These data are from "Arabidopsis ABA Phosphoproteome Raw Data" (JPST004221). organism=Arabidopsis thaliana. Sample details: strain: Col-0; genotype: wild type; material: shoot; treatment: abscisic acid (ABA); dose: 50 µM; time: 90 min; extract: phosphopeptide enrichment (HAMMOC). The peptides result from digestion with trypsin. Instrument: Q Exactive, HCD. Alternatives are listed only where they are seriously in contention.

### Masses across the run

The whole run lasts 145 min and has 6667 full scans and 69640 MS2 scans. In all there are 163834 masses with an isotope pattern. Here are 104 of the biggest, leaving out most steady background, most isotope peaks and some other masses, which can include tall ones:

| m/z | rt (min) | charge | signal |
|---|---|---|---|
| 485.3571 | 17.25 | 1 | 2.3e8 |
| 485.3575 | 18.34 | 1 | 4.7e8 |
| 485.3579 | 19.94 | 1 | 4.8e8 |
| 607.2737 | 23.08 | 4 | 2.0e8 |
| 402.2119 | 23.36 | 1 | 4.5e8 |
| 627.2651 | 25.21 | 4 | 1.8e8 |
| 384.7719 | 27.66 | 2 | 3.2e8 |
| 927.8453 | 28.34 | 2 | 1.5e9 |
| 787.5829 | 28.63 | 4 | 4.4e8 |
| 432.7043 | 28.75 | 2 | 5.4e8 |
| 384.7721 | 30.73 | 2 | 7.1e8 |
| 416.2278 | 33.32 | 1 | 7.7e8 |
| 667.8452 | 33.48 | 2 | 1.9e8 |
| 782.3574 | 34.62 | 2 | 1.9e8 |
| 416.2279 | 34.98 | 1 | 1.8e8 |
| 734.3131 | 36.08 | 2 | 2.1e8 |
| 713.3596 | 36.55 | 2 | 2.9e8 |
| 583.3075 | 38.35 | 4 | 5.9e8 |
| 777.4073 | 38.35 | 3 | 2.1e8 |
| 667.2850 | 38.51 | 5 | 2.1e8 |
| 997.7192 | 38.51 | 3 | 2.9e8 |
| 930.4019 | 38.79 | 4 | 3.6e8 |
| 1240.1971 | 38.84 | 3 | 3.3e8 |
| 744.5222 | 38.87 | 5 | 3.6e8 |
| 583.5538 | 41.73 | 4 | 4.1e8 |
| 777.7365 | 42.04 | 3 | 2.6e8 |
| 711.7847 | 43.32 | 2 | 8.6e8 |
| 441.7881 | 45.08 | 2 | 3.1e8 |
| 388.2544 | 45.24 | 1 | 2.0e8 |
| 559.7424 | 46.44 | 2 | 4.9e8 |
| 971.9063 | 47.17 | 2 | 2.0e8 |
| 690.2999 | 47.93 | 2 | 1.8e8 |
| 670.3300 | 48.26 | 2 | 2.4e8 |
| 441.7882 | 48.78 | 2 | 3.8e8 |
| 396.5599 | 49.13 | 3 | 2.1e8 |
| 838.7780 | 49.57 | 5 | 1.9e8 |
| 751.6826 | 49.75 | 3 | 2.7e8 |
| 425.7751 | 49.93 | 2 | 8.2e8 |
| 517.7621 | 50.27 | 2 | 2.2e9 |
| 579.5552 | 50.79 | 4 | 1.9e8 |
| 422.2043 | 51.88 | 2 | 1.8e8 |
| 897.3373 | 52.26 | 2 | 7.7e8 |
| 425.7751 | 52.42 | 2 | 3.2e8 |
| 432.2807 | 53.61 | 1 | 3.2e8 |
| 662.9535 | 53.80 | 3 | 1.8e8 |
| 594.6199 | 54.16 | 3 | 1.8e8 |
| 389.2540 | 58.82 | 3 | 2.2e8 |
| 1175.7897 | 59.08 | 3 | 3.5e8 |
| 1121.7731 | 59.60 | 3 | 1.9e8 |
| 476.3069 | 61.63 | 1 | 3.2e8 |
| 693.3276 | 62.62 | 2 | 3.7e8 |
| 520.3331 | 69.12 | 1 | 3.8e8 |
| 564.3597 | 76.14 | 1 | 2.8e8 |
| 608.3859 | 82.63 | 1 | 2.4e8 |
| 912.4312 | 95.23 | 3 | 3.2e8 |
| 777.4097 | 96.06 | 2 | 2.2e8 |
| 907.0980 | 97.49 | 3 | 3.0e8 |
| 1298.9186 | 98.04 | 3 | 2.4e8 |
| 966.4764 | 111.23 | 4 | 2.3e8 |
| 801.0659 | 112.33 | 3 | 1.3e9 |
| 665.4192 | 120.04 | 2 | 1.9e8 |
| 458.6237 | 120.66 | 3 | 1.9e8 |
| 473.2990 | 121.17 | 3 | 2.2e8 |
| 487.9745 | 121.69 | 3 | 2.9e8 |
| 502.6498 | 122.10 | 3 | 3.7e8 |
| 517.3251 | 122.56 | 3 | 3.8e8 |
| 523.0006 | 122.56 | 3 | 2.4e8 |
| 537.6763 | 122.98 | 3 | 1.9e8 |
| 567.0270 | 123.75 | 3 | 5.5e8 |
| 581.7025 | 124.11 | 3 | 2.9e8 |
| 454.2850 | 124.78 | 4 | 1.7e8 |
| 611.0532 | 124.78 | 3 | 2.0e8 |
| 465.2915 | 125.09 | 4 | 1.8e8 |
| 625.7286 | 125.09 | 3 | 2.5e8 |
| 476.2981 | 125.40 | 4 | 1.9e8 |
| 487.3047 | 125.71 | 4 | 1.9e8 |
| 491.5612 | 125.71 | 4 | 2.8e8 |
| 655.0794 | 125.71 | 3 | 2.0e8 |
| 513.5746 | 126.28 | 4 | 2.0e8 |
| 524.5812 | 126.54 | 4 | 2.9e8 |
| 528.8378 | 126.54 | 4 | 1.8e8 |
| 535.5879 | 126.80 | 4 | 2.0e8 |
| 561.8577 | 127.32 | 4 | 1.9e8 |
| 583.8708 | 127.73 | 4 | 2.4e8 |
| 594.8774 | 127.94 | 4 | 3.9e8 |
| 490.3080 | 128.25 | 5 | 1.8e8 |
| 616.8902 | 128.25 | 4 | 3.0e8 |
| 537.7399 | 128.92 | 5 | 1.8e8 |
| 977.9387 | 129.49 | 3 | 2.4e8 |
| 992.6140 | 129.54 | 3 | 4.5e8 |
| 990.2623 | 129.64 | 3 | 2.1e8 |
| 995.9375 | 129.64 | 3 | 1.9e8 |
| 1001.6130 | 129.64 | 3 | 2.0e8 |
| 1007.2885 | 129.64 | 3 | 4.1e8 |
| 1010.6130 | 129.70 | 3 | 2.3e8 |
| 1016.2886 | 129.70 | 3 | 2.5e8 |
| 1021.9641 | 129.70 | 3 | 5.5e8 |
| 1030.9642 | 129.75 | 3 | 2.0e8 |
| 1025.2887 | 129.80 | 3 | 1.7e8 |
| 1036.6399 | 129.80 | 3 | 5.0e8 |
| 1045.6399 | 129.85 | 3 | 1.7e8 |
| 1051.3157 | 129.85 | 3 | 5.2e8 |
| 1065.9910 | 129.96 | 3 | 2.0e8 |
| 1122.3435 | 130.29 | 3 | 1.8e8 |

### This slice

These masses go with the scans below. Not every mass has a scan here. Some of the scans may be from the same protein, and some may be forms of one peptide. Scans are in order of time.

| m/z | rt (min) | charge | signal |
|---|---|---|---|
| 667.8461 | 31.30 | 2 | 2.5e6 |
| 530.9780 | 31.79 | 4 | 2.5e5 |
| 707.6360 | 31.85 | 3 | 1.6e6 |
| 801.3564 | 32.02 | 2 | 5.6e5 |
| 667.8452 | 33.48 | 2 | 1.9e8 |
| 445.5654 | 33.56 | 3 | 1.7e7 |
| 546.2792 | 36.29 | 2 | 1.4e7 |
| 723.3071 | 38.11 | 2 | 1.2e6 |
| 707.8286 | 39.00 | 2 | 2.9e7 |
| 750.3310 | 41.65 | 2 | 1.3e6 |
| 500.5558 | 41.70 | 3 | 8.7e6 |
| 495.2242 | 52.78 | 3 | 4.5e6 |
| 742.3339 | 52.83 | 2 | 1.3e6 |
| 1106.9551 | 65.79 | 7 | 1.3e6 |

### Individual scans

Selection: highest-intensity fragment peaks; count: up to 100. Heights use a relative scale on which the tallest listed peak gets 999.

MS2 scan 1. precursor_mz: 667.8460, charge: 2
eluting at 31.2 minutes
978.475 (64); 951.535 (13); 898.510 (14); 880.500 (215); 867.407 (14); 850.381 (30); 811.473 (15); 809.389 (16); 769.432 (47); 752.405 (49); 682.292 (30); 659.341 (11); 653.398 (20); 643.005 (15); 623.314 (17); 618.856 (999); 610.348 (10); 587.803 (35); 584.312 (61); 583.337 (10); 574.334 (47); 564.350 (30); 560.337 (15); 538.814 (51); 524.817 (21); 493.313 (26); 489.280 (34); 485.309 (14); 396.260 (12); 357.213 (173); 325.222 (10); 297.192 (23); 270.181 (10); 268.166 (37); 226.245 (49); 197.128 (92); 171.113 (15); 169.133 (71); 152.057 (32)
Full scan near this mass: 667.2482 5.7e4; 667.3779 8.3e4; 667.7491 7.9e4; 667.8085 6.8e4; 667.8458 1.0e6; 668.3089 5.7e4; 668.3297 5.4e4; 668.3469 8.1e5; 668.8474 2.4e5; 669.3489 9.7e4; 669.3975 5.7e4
Assignment: S[Phospho]RLSSAPAKPVAA
Match probability: 99%
Annotation:
prec-H3PO4^2: 618.856
b9-H3PO4: 880.500
y4: 357.213
internal PV: 197.128
internal PV-CO: 169.133
b9: 978.475
b6-H3PO4: 584.312
b11-H3PO4^2: 538.814
b8-H3PO4: 752.405
b12-H3PO4^2: 574.334
internal PVA: 268.166
b11^2: 587.803
b10-H3PO4^2: 489.280
internal PAKPVA: 564.350
b6: 682.292
b8: 850.381
internal PAKPV: 493.313
internal PAK: 297.192
y7: 653.398
internal VA: 171.113
y9: 811.473
y5: 485.309
internal AKPV: 396.260
internal KPV: 325.222

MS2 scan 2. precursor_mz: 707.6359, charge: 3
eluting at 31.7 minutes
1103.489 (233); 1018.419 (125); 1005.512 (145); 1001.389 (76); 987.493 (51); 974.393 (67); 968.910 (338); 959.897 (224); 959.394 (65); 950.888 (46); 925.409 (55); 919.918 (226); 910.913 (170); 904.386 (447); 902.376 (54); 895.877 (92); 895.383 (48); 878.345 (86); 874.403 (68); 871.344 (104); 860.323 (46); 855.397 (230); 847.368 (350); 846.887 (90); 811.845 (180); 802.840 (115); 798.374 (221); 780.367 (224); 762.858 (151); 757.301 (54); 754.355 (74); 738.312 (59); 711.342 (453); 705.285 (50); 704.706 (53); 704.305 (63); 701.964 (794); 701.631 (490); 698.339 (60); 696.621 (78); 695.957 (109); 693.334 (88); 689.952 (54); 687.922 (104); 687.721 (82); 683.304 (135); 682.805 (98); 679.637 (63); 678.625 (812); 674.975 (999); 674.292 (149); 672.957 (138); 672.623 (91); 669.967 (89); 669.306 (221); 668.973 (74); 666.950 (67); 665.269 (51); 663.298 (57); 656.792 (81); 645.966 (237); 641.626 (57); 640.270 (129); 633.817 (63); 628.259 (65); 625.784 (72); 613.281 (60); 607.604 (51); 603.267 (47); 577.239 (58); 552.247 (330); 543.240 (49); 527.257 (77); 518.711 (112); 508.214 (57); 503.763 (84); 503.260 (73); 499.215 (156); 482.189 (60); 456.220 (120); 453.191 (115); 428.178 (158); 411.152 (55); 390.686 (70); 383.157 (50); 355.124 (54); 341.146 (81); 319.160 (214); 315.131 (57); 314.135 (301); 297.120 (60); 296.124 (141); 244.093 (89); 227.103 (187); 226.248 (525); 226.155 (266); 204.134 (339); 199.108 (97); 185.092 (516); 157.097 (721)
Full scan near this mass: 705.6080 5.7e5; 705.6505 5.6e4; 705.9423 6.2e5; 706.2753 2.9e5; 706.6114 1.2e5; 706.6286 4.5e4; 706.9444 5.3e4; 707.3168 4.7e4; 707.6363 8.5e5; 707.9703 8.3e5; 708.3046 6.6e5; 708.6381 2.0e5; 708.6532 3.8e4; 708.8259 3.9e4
Assignment: SPENAEENFPKS[Phospho]PSAHDGK
Match probability: 99%
Annotation:
prec-H3PO4^3: 674.975
y18^3: 678.625
prec-NH3^3: 701.964
a2: 157.097
b2: 185.092
prec-H2O^3: 701.631
y7: 711.342
y16^2: 904.386
y15^2: 847.368
y2: 204.134
y17^2: 968.910
y10^2: 552.247
b3: 314.135
internal PK: 226.155
y10: 1103.489
y16-H3PO4^2: 855.397
y17-H3PO4^2: 919.918
y17-H2O^2: 959.897
y8-H3PO4: 780.367
y15-H3PO4^2: 798.374
y3: 319.160
internal PE: 227.103
y14^2: 811.845
b4: 428.178
b5: 499.215
y14-H3PO4^2: 762.858
y12-NH3^2: 674.292
y10-H3PO4: 1005.512
b3-H2O: 296.124
y12^2 isotope: 683.304
b9: 1018.419
y4: 456.220
y14-H2O^2: 802.840
b8: 871.344
y12^2: 682.805
internal PE-CO: 199.108
y16-NH3^2: 895.877
internal EN: 244.093
y7-H2O: 693.334
y8: 878.345
y10-H3PO4^2 isotope: 503.763
b12-H3PO4^2: 656.792
internal PEN: 341.146
y5: 527.257
b9-NH3: 1001.389
y10-H3PO4^2: 503.260
y11^2: 625.784
y8-H3PO4^2: 390.686
b6: 628.259
b17^2: 959.394
y12-H3PO4^2: 633.817
internal ENA-H2O: 297.120
b11-H2O^2: 613.281
b5-NH3: 482.189
y13-H3PO4^2: 698.339
internal PKS[Phospho]PS: 577.239
internal ENA: 315.131
internal PSAHD: 508.214
b4-NH3: 411.152
b7: 757.301
y10-H2O^2: 543.240
y16-H2O^2: 895.383
y8-H2O: 860.323

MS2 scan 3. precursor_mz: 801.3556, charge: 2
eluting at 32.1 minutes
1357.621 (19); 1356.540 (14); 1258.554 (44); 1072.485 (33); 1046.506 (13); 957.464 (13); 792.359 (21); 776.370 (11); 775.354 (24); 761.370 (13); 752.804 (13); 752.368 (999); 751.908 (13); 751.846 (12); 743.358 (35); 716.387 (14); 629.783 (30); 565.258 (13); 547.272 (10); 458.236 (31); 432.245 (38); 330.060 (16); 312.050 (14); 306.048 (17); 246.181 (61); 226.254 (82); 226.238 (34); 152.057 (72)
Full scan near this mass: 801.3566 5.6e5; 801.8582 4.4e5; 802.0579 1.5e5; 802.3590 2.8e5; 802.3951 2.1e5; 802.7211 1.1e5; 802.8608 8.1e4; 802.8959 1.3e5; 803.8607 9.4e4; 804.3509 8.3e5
Assignment: RVSDTSELS[Phospho]DGEVK
Match probability: 95%
Annotation:
prec-H3PO4^2: 752.368
y2: 246.181
b12-H3PO4: 1258.554
y4: 432.245
b10-H3PO4: 1072.485
b4: 458.236
b12-H3PO4^2: 629.783
b7: 775.354
b13-H3PO4: 1357.621
b12: 1356.540
b11-H3PO4^2: 565.258
y10-H3PO4: 1046.506
b9-H3PO4: 957.464
y5: 547.272

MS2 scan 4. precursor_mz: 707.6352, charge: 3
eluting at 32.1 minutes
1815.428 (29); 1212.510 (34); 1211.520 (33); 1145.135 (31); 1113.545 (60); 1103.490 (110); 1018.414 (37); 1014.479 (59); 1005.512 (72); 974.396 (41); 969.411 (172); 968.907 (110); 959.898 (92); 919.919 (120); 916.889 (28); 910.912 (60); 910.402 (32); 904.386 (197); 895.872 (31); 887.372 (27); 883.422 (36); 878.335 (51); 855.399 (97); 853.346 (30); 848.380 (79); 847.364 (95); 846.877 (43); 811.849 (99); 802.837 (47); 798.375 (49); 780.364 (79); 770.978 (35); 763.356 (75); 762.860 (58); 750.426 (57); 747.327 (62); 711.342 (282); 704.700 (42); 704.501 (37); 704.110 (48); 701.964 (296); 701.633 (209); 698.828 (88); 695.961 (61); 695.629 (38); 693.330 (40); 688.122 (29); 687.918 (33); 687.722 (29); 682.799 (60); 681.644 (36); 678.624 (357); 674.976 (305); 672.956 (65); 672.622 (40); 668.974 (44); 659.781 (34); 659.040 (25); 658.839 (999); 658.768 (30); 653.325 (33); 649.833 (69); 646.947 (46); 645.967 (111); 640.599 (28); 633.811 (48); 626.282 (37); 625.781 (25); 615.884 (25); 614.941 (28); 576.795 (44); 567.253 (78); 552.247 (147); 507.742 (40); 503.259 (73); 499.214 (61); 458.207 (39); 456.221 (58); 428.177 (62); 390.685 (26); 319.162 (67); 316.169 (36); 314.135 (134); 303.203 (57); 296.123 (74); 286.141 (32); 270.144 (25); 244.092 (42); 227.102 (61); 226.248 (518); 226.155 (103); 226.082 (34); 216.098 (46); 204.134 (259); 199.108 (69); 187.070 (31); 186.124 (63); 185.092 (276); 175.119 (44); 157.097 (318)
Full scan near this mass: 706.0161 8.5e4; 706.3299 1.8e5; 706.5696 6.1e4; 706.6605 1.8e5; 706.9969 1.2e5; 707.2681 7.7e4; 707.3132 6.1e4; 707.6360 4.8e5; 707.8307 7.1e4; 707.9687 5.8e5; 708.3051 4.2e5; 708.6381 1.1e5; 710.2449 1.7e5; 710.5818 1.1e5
The same precursor as scan 2 and at about the same time. Shared peaks include that scan's y10^2, y11^2, y12^2, y14^2, y15^2, y16^2, y17^2 and y18^3.
Assignment: SPENAEENFPKS[Phospho]PSAHDGK
Match probability: 99%
Annotation:
y18^3: 678.624
a2: 157.097
prec-H3PO4^3: 674.976
prec-NH3^3: 701.964
y7: 711.342
b2: 185.092
y2: 204.134
prec-H2O^3: 701.633
y16^2: 904.386
y17^2 isotope: 969.411
y10^2: 552.247
b3: 314.135
y17-H3PO4^2: 919.919
y10: 1103.490
y17^2: 968.907
internal PK: 226.155
y14^2: 811.849
y16-H3PO4^2: 855.399
y15^2: 847.364
y17-H2O^2: 959.898
y8-H3PO4: 780.364
y14-H3PO4^2 isotope: 763.356
b3-H2O: 296.123
y10-H3PO4^2: 503.259
y10-H3PO4: 1005.512
internal PE-CO: 199.108
y3: 319.162
y2-H2O: 186.124
y13^2: 747.327
b4: 428.177
internal PE: 227.102
b5: 499.214
y12^2: 682.799
y4: 456.221
y14-H3PO4^2: 762.860
y8: 878.335
y15-H3PO4^2: 798.375
y12-H3PO4^2: 633.811
y14-H2O^2: 802.837
internal EN-CO: 216.098
y11-H3PO4^2: 576.795
internal EN: 244.092
y7-H2O: 693.330
y11^2 isotope: 626.282
b9: 1018.414
internal EN-H2O: 226.082
a3: 286.141
b17-H3PO4^2: 910.402
y16-NH3^2: 895.872
y8-H3PO4^2: 390.685
y11^2: 625.781

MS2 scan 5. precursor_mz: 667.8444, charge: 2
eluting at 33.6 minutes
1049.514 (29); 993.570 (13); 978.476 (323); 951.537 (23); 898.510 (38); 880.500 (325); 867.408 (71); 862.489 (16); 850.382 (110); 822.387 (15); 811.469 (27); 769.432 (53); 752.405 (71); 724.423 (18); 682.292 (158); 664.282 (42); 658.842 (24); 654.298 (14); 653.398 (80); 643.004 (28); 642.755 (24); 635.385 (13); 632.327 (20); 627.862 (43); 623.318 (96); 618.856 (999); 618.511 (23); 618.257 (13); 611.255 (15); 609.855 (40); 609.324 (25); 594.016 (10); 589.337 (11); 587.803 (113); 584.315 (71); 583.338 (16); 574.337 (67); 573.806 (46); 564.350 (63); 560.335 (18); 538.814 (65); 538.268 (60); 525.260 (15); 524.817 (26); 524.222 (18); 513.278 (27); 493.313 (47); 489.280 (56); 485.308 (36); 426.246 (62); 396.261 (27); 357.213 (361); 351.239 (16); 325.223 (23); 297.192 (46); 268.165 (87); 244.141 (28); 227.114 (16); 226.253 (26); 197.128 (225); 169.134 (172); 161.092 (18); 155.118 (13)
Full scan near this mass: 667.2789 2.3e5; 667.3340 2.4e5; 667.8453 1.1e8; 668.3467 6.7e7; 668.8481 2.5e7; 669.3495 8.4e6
Same precursor as scan 1, but 2 min later. Recurring here: that scan's b6, b8, b9, b11^2, y4, y5, y7 and y9.
Assignment: S[Phospho]RLSSAPAKPVAA
Match probability: 95%
Annotation:
prec-H3PO4^2: 618.856
y4: 357.213
b9-H3PO4: 880.500
b9: 978.476
internal PV: 197.128
internal PV-CO: 169.134
b6: 682.292
b11^2: 587.803
b8: 850.382
b12^2: 623.318
internal PVA: 268.165
y7: 653.398
b8-H3PO4: 752.405
b6-H3PO4: 584.315
b12-H3PO4^2: 574.337
b11-H3PO4^2: 538.814
internal PAKPVA: 564.350
b4-H3PO4: 426.246
b10^2: 538.268
b10-H3PO4^2: 489.280
internal PAKPV: 493.313
internal PAK: 297.192
b6-H2O: 664.282
y5: 485.308
y9: 811.469
b5-H3PO4: 513.278
internal AKPV: 396.261
prec-H2O^2: 658.842
internal KPV: 325.223
y2: 161.092
b4: 524.222
a8: 822.387
b5: 611.255
a6: 654.298
y11-H2O: 993.570

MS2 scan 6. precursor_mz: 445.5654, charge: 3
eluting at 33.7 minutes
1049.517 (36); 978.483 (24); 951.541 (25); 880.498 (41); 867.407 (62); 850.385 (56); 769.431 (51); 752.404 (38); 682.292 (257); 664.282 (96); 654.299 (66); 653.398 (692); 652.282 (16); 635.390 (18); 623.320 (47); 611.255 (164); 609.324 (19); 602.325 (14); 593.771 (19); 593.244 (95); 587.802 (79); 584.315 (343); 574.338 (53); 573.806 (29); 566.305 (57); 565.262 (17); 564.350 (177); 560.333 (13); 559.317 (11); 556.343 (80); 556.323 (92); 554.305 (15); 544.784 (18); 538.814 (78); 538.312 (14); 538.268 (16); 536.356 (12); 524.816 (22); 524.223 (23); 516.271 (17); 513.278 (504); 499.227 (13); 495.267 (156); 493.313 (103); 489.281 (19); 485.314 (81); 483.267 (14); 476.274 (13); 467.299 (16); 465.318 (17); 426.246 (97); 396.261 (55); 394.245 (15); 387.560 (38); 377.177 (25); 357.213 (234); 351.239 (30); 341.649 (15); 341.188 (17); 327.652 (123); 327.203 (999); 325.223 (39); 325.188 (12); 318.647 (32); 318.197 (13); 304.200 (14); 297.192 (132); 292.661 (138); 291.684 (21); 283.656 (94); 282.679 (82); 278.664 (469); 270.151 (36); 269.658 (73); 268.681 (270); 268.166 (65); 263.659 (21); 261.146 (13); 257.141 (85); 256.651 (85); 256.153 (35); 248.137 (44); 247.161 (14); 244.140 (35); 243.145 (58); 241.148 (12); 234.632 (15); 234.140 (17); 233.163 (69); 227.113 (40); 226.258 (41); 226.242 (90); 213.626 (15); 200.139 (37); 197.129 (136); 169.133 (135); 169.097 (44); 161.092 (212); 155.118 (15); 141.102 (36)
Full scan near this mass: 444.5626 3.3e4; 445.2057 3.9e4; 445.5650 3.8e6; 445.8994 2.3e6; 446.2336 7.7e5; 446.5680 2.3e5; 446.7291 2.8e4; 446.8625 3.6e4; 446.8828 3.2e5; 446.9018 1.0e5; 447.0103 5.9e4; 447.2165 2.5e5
The same neutral mass as scan 5, in a different charge state and at about the same time. A modification may sit on another residue here, which would move the fragments between the two sites. Recurring here: scan 5's b8, b9, b10^2, b11^2, b12^2, y2, y4 and y7.
Assignment: SRLS[Phospho]SAPAKPVAA
Match probability: 90%
Could also be: S[Phospho]RLSSAPAKPVAA 10%
Annotation (first sequence):
y7^2: 327.203
y7: 653.398
b5-H3PO4: 513.278
b6-H3PO4: 584.315
b6: 682.292
y4: 357.213
y2: 161.092
internal PAKPVA: 564.350
b5: 611.255
b6-H3PO4^2: 292.661
internal PV: 197.129
internal PV-CO: 169.133
internal PAK: 297.192
internal PAKPV: 493.313
b4-H3PO4: 426.246
b6-H2O: 664.282
b5-H2O: 593.244
b5-H3PO4^2: 257.141
y6: 556.343
b11^2: 587.802
b11-H3PO4^2: 538.814
a6: 654.299
internal PVA: 268.166
b8: 850.385
internal AKPV: 396.261
b12-H3PO4^2: 574.338
b12^2: 623.320
internal AP: 169.097
b9-H3PO4: 880.498
b2-NH3: 227.113
internal KPV: 325.223
b8-H3PO4: 752.404
internal AK: 200.139
internal AP-CO: 141.102
b2: 244.140
b9: 978.483
b4: 524.223
b10-H3PO4^2: 489.281
b7-H3PO4^2: 341.188
b10^2: 538.268
b4-H3PO4^2: 213.626
internal PAKP: 394.245
b6^2: 341.649

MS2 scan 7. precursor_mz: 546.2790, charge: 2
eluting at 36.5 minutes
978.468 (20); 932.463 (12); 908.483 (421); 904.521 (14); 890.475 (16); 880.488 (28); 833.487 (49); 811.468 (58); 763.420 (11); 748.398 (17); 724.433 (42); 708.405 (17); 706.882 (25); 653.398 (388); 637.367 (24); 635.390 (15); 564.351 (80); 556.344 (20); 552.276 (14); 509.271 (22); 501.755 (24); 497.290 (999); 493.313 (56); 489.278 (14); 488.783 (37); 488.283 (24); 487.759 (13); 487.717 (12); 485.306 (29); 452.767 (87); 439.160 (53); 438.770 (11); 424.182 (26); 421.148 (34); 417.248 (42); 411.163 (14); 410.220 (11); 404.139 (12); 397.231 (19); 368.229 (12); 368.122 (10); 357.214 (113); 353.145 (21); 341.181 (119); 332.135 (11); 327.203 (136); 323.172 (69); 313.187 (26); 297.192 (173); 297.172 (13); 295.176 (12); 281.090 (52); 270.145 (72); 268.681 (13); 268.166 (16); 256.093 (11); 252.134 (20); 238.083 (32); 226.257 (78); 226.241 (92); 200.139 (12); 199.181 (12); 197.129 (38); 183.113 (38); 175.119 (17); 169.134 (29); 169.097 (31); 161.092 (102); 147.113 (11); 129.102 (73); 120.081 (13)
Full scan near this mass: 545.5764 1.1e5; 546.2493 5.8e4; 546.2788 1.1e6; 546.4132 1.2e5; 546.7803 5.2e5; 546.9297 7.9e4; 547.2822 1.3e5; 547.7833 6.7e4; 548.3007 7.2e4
Relative to scan 5, this peptide measures about 243.13 Da lighter. Recurring here: scan 5's y2, y4, y5, y7 and y9. Shifted by that mass, divided by the ion's charge: that scan's b4 to 281.090 (b2 here), b5 to 368.122 (b3 here), b6 to 439.160 (b4 here), b12^2 to 501.755 (b10^2 here).
Assignment: LS[Phospho]SAPAKPVAA
Match probability: 99%
Annotation:
prec-H3PO4^2: 497.290
y7: 653.398
internal PAK: 297.192
y7^2: 327.203
b4-H3PO4: 341.181
y4: 357.214
y2: 161.092
b10-H3PO4^2: 452.767
internal PAKPVA: 564.351
b3-H3PO4: 270.145
y9: 811.468
internal PAKPV: 493.313
b4: 439.160
b2: 281.090
b9-H3PO4: 833.487
b9-H3PO4^2: 417.248
y8: 724.433
b2-H3PO4: 183.113
internal PV: 197.129
b4-H2O: 421.148
internal AP: 169.097
internal PV-CO: 169.134
y5: 485.306
y10-H3PO4: 880.488
b10^2: 501.755
b7-H3PO4: 637.367
b6-H3PO4: 509.271
y10: 978.468
y6: 556.344
y9-H2O^2: 397.231
internal PVA: 268.166
a4: 411.163
b10-H3PO4: 904.521
internal APAK: 368.229
internal AK: 200.139
b3: 368.122

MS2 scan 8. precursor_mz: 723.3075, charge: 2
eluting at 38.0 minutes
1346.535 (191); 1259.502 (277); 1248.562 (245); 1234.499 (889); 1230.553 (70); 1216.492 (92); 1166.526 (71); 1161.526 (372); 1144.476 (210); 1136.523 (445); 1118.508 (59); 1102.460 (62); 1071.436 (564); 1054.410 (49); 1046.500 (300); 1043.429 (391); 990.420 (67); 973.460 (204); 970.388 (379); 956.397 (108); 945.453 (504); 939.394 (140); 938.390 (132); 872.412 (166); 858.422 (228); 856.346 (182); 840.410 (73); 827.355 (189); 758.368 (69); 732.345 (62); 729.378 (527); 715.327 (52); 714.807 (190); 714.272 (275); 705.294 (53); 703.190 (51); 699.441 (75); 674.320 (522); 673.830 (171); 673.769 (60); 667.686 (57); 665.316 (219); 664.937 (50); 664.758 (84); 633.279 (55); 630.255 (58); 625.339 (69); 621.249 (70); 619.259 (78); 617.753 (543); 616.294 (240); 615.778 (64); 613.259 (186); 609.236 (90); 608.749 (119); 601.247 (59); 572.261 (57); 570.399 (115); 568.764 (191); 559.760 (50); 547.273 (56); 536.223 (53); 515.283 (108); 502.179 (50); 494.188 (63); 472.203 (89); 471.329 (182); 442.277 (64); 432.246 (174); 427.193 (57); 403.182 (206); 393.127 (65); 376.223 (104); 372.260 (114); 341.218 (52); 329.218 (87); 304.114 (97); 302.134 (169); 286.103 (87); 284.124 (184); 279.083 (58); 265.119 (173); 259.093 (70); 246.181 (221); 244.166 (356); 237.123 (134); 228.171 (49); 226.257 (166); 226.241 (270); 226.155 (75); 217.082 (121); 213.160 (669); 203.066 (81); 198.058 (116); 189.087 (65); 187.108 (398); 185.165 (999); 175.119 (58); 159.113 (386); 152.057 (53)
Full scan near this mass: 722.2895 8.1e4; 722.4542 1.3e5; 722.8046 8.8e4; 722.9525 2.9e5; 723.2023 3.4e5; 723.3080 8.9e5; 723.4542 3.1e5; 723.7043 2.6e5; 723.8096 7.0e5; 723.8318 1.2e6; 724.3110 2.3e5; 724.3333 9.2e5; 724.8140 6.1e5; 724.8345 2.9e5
Relative to scan 3, this peptide measures about 156.10 Da lighter. Shared peaks include that scan's y2, y4 and y5. Moved by the same mass: that scan's b4 to 302.134 (b3 here), b7 to 619.259 (b6 here).
Assignment: VSDTSELS[Phospho]DGEVK
Match probability: 99%
Annotation:
y7-H3PO4: 729.378
prec-H3PO4^2: 674.320
y9-H3PO4: 945.453
b2: 187.108
y9: 1043.429
a2: 159.113
y11-H3PO4: 1161.526
y10-H3PO4: 1046.500
y11: 1259.502
y6: 714.272
y12-H3PO4: 1248.562
y6-H3PO4: 616.294
y8-H3PO4: 858.422
y2: 246.181
y10: 1144.476
b4: 403.182
y12: 1346.535
y7: 827.355
b3-H2O: 284.124
y4: 432.246
b3: 302.134
y8-H2O isotope: 939.394
y8-H2O: 938.390
internal DT: 217.082
y8: 956.397
internal SDT: 304.114
b5-H2O: 472.203
internal SDT-H2O: 286.103
internal SD: 203.066
b6: 619.259
y11-H2O^2: 621.249
internal TS: 189.087
b11-H3PO4: 1102.460
b7: 732.345
y12^2: 673.769
b6-H2O: 601.247
y11^2: 630.255
y5: 547.273
y2-H2O: 228.171

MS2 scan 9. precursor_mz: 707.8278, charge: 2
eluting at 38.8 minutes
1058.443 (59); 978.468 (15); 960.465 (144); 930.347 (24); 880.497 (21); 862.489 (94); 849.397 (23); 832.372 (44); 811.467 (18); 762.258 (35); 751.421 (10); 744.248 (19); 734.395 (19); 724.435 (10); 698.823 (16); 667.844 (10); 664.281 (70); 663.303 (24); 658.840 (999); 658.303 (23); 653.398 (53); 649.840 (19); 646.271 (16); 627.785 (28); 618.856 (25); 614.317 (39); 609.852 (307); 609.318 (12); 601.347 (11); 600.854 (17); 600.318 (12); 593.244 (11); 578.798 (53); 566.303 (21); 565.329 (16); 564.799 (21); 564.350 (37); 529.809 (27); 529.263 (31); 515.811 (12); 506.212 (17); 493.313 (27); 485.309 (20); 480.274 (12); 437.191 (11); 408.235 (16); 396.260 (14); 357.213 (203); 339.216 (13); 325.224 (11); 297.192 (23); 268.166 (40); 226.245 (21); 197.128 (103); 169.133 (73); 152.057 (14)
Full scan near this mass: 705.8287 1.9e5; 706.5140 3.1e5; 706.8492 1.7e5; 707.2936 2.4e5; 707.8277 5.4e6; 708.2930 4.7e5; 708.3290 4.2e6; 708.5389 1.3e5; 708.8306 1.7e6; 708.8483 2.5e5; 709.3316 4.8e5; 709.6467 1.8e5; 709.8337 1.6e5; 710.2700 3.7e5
Compared with scan 1, the neutral mass is about 79.96 Da heavier. Shared peaks include that scan's y4, y5, y7 and y9. Shifted by that mass, divided by the ion's charge: that scan's b6 to 762.258, b8 to 930.347, b9 to 1058.443, b11^2 to 627.785.
Assignment: S[Phospho]RLS[Phospho]SAPAKPVAA
Match probability: 98%
Annotation:
prec-H3PO4^2: 658.840
y4: 357.213
b9-H3PO4: 960.465
internal PV: 197.128
internal PV-CO: 169.133
b6-H3PO4: 664.281
b9: 1058.443
b11-H3PO4^2: 578.798
y7: 653.398
b8-H3PO4: 832.372
internal PVA: 268.166
b12-H3PO4^2: 614.317
internal PAKPVA: 564.350
b6: 762.258
b10-H3PO4^2: 529.263
b11^2: 627.785
internal PAKPV: 493.313
b8: 930.347
b12^2: 663.303
internal PAK: 297.192
y5: 485.309
b6-H2O: 744.248
y9: 811.467
b4-H3PO4: 506.212
prec-H2O^2: 698.823
y10: 978.468
internal AKPV: 396.260
b3-H3PO4: 339.216
b5-H3PO4: 593.244
internal KPV: 325.224
b3: 437.191
y8: 724.435

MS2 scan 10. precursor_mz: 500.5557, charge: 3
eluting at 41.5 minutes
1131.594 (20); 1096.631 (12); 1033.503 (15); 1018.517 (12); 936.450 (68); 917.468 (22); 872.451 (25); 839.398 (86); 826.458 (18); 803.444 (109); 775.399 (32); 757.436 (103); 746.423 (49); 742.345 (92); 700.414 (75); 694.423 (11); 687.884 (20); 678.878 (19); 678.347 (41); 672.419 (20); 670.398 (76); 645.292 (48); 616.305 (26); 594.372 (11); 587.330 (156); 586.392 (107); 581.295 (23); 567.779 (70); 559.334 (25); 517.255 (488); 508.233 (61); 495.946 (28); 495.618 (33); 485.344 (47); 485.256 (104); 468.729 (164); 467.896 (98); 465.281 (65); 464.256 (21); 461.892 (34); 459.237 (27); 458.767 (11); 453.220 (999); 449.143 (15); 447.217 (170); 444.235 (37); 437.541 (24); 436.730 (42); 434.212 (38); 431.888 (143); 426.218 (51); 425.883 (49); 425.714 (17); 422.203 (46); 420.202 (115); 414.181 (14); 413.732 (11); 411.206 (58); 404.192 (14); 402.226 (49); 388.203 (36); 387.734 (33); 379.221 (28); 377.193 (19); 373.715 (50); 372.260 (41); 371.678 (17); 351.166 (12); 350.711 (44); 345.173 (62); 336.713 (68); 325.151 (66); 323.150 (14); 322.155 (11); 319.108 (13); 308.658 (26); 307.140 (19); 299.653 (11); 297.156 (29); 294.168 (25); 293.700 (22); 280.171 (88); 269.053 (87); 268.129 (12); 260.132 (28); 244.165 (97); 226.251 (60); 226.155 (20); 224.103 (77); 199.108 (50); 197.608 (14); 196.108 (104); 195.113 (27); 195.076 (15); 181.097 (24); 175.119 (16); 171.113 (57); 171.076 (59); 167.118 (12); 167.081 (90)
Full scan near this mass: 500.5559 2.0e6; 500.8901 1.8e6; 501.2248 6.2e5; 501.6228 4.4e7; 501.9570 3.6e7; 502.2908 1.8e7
Assignment: TS[Phospho]PTPPPPHWM[Oxidation]R
Match probability: 85%
Could also be: T[Phospho]SPTPPPPHWM[Oxidation]R 15%
Annotation (first sequence):
y8^2: 517.255
y7^2: 468.729
y6^2: 420.202
y8-CH4SO^2: 485.256
prec-H3PO4^3: 467.896
y5: 742.345
b2: 269.053
y6: 839.398
y9^2: 567.779
y7: 936.450
y3: 508.233
b2-H3PO4: 171.076
y10^3: 411.206
y4: 645.292
y7-CH4SO^2: 436.730
y5-CH4SO: 678.347
y3-CH4SO: 444.235
y6-CH4SO^2: 388.203
y6-CH4SO: 775.399
y10^2: 616.305
y7-CH4SO: 872.451
y4-CH4SO: 581.295
y5^2: 371.678
y1: 175.119
y8: 1033.503
b4-H2O: 449.143
y4^2: 323.150
b3-H3PO4: 268.129
y2: 322.155

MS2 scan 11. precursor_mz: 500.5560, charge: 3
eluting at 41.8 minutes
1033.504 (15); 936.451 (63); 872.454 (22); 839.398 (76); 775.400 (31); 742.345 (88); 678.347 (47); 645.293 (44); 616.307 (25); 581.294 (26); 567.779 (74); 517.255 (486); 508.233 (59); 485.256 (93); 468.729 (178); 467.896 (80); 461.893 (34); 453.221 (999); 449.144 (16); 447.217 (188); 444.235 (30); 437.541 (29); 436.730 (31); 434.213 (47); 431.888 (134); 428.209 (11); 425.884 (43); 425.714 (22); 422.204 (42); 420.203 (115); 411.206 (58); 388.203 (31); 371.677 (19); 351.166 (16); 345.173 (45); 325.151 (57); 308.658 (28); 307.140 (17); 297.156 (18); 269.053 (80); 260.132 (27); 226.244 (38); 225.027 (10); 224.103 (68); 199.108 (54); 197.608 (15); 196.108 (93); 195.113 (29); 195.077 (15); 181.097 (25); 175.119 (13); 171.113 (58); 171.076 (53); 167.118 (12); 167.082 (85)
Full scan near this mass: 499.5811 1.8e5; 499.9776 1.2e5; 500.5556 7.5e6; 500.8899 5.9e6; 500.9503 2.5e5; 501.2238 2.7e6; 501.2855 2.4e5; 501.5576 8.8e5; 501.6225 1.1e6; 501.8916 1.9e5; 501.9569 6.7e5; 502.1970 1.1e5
Same precursor as scan 10 and at about the same time. Shared peaks include scan 10's y6^2, y7, y7^2, y8, y8^2, y9^2, y10^2 and y10^3.
Assignment: TS[Phospho]PTPPPPHWM[Oxidation]R
Match probability: 90%
Could also be: T[Phospho]SPTPPPPHWM[Oxidation]R 10%
Annotation (first sequence):
y8^2: 517.255
y7^2: 468.729
y6^2: 420.203
y8-CH4SO^2: 485.256
y5: 742.345
b2: 269.053
prec-H3PO4^3: 467.896
y6: 839.398
y9^2: 567.779
y7: 936.451
y3: 508.233
y10^3: 411.206
b2-H3PO4: 171.076
y5-CH4SO: 678.347
y4: 645.293
y7-CH4SO^2: 436.730
y6-CH4SO^2: 388.203
y6-CH4SO: 775.400
y3-CH4SO: 444.235
y4-CH4SO: 581.294
y10^2: 616.307
y7-CH4SO: 872.454
y5^2: 371.677
b4-H2O: 449.144
y8: 1033.504
y1: 175.119

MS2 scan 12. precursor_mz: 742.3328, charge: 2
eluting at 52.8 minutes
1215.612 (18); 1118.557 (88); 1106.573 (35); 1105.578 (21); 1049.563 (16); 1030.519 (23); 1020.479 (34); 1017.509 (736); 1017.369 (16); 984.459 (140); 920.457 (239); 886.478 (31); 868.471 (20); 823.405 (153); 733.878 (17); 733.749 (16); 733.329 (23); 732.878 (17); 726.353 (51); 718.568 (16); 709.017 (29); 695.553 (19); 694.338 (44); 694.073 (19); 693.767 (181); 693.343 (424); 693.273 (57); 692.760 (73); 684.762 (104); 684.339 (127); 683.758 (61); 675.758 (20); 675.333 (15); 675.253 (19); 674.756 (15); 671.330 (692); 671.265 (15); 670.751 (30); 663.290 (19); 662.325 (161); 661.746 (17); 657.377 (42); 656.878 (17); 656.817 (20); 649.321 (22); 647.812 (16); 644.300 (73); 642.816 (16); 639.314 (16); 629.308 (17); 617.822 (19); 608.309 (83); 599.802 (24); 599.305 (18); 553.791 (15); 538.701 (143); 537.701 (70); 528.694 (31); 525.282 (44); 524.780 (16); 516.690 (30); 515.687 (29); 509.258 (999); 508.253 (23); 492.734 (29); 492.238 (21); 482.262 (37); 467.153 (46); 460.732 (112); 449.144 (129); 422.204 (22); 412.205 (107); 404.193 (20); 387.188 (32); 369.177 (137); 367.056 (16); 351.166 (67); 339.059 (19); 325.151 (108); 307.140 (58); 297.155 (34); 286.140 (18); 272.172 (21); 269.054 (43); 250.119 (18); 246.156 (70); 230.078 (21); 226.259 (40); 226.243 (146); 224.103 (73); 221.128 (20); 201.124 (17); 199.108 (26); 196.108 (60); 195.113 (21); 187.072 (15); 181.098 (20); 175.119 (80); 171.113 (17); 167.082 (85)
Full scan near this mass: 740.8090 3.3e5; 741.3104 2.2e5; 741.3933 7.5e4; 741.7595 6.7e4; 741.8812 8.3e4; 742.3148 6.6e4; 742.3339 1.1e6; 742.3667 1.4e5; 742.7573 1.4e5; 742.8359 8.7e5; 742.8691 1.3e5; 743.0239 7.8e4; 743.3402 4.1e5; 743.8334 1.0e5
Against scan 10, this peptide measures about 15.99 Da lighter. Shared peaks include that scan's b2 and y1. Shifted by that mass, divided by the ion's charge: that scan's y3 to 492.238, y5 to 726.353, y6 to 823.405, y6^2 to 412.205, y7 to 920.457.
Assignment: TS[Phospho]PTPPPPHWMR
Match probability: 95%
Annotation:
y8^2: 509.258
y8: 1017.509
prec-H3PO4^2: 693.343
y7: 920.457
y6: 823.405
b4-H3PO4: 369.177
b4-H2O: 449.144
y7^2: 460.732
y6^2: 412.205
y9: 1118.557
y10^2: 608.309
y1: 175.119
y5: 726.353
b4: 467.153
b2: 269.054
internal PT: 199.108
y10-H2O^2 isotope: 599.802
prec-H2O^2: 733.329
y3: 492.238
internal PP: 195.113
internal PT-H2O: 181.098
y10-H2O^2: 599.305
y10: 1215.612
internal PT-CO: 171.113
y11-H3PO4^2: 642.816

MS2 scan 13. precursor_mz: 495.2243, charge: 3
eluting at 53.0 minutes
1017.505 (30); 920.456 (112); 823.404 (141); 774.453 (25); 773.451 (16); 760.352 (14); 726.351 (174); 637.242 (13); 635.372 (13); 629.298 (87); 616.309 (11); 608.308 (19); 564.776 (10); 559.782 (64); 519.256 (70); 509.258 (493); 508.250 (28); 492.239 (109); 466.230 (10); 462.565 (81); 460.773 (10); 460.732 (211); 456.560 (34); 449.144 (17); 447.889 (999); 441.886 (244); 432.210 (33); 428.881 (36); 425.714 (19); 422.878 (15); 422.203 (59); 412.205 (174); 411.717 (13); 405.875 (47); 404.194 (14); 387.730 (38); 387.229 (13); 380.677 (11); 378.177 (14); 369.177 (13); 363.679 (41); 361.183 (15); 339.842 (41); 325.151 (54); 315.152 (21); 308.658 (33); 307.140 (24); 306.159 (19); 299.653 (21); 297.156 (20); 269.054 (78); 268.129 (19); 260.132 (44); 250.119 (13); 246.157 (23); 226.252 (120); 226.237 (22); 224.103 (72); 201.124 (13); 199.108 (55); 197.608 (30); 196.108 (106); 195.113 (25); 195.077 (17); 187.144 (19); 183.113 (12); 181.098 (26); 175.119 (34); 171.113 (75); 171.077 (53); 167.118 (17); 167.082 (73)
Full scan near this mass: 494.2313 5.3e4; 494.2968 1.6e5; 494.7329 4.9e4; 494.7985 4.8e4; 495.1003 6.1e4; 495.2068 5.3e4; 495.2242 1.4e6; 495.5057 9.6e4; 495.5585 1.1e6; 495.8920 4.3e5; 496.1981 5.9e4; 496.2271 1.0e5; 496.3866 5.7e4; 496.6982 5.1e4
The same neutral mass as scan 12, at another charge and at about the same time. Shared peaks include scan 12's y5, y6, y6^2, y7, y7^2, y8, y8^2 and y10^2.
Assignment: TS[Phospho]PTPPPPHWMR
Match probability: 85%
Could also be: T[Phospho]SPTPPPPHWMR 10%
Annotation (first sequence):
y8^2: 509.258
y7^2: 460.732
y6^2: 412.205
y5: 726.351
y6: 823.404
y7: 920.456
y3: 492.239
y4: 629.298
prec-H3PO4^3: 462.565
b2: 269.054
internal PT-CO: 171.113
y9^2: 559.782
internal PT: 199.108
b2-H3PO4: 171.077
y10^3: 405.875
y5^2: 363.679
y1: 175.119
y8: 1017.505
internal PT-H2O: 181.098
internal PP: 195.113
y4^2: 315.152
y2: 306.159
y10^2: 608.308
b3-H3PO4: 268.129
internal PP-CO: 167.118
b4-H2O: 449.144
b4-H3PO4: 369.177
b5-H3PO4: 466.230

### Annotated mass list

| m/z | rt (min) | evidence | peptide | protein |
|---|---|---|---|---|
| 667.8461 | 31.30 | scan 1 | S[Phospho]RLSSAPAKPVAA | RPS6B |
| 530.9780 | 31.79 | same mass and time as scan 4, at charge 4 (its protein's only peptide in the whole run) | SPENAEENFPKS[Phospho]PSAHDGK | FH13 (rests on one peptide) |
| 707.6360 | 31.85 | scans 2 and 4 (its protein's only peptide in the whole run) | SPENAEENFPKS[Phospho]PSAHDGK | FH13 (rests on one peptide) |
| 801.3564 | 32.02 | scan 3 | RVSDTSELS[Phospho]DGEVK | DAAR2 |
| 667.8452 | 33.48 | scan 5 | S[Phospho]RLSSAPAKPVAA | RPS6B |
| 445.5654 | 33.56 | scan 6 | SRLS[Phospho]SAPAKPVAA (site uncertain) | RPS6B |
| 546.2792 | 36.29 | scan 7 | LS[Phospho]SAPAKPVAA | RPS6B |
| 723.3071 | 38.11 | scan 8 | VSDTSELS[Phospho]DGEVK | DAAR2 |
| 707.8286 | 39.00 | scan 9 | S[Phospho]RLS[Phospho]SAPAKPVAA | RPS6B |
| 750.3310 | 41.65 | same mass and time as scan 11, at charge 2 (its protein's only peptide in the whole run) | TS[Phospho]PTPPPPHWM[Oxidation]R (site uncertain) | RBP47C' (rests on one peptide) |
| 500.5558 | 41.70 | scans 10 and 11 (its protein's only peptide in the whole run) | TS[Phospho]PTPPPPHWM[Oxidation]R (site uncertain) | RBP47C' (rests on one peptide) |
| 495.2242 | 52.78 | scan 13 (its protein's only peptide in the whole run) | TS[Phospho]PTPPPPHWMR (site uncertain) | RBP47C' (rests on one peptide) |
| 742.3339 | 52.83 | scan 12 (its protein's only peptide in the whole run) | TS[Phospho]PTPPPPHWMR | RBP47C' (rests on one peptide) |
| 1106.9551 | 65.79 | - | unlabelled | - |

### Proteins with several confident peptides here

- Scans 1, 5, 6, 7 and 9: 2 peptides of Small ribosomal subunit protein eS6y (RPS6B, P51430). These scans cover residues 237-249 of its 249 residues.
- Scans 3 and 8: 2 peptides of Phenazine biosynthesis PhzC/PhzF protein (DAAR2, F4JHW1). These scans cover residues 134-147 of its 313 residues.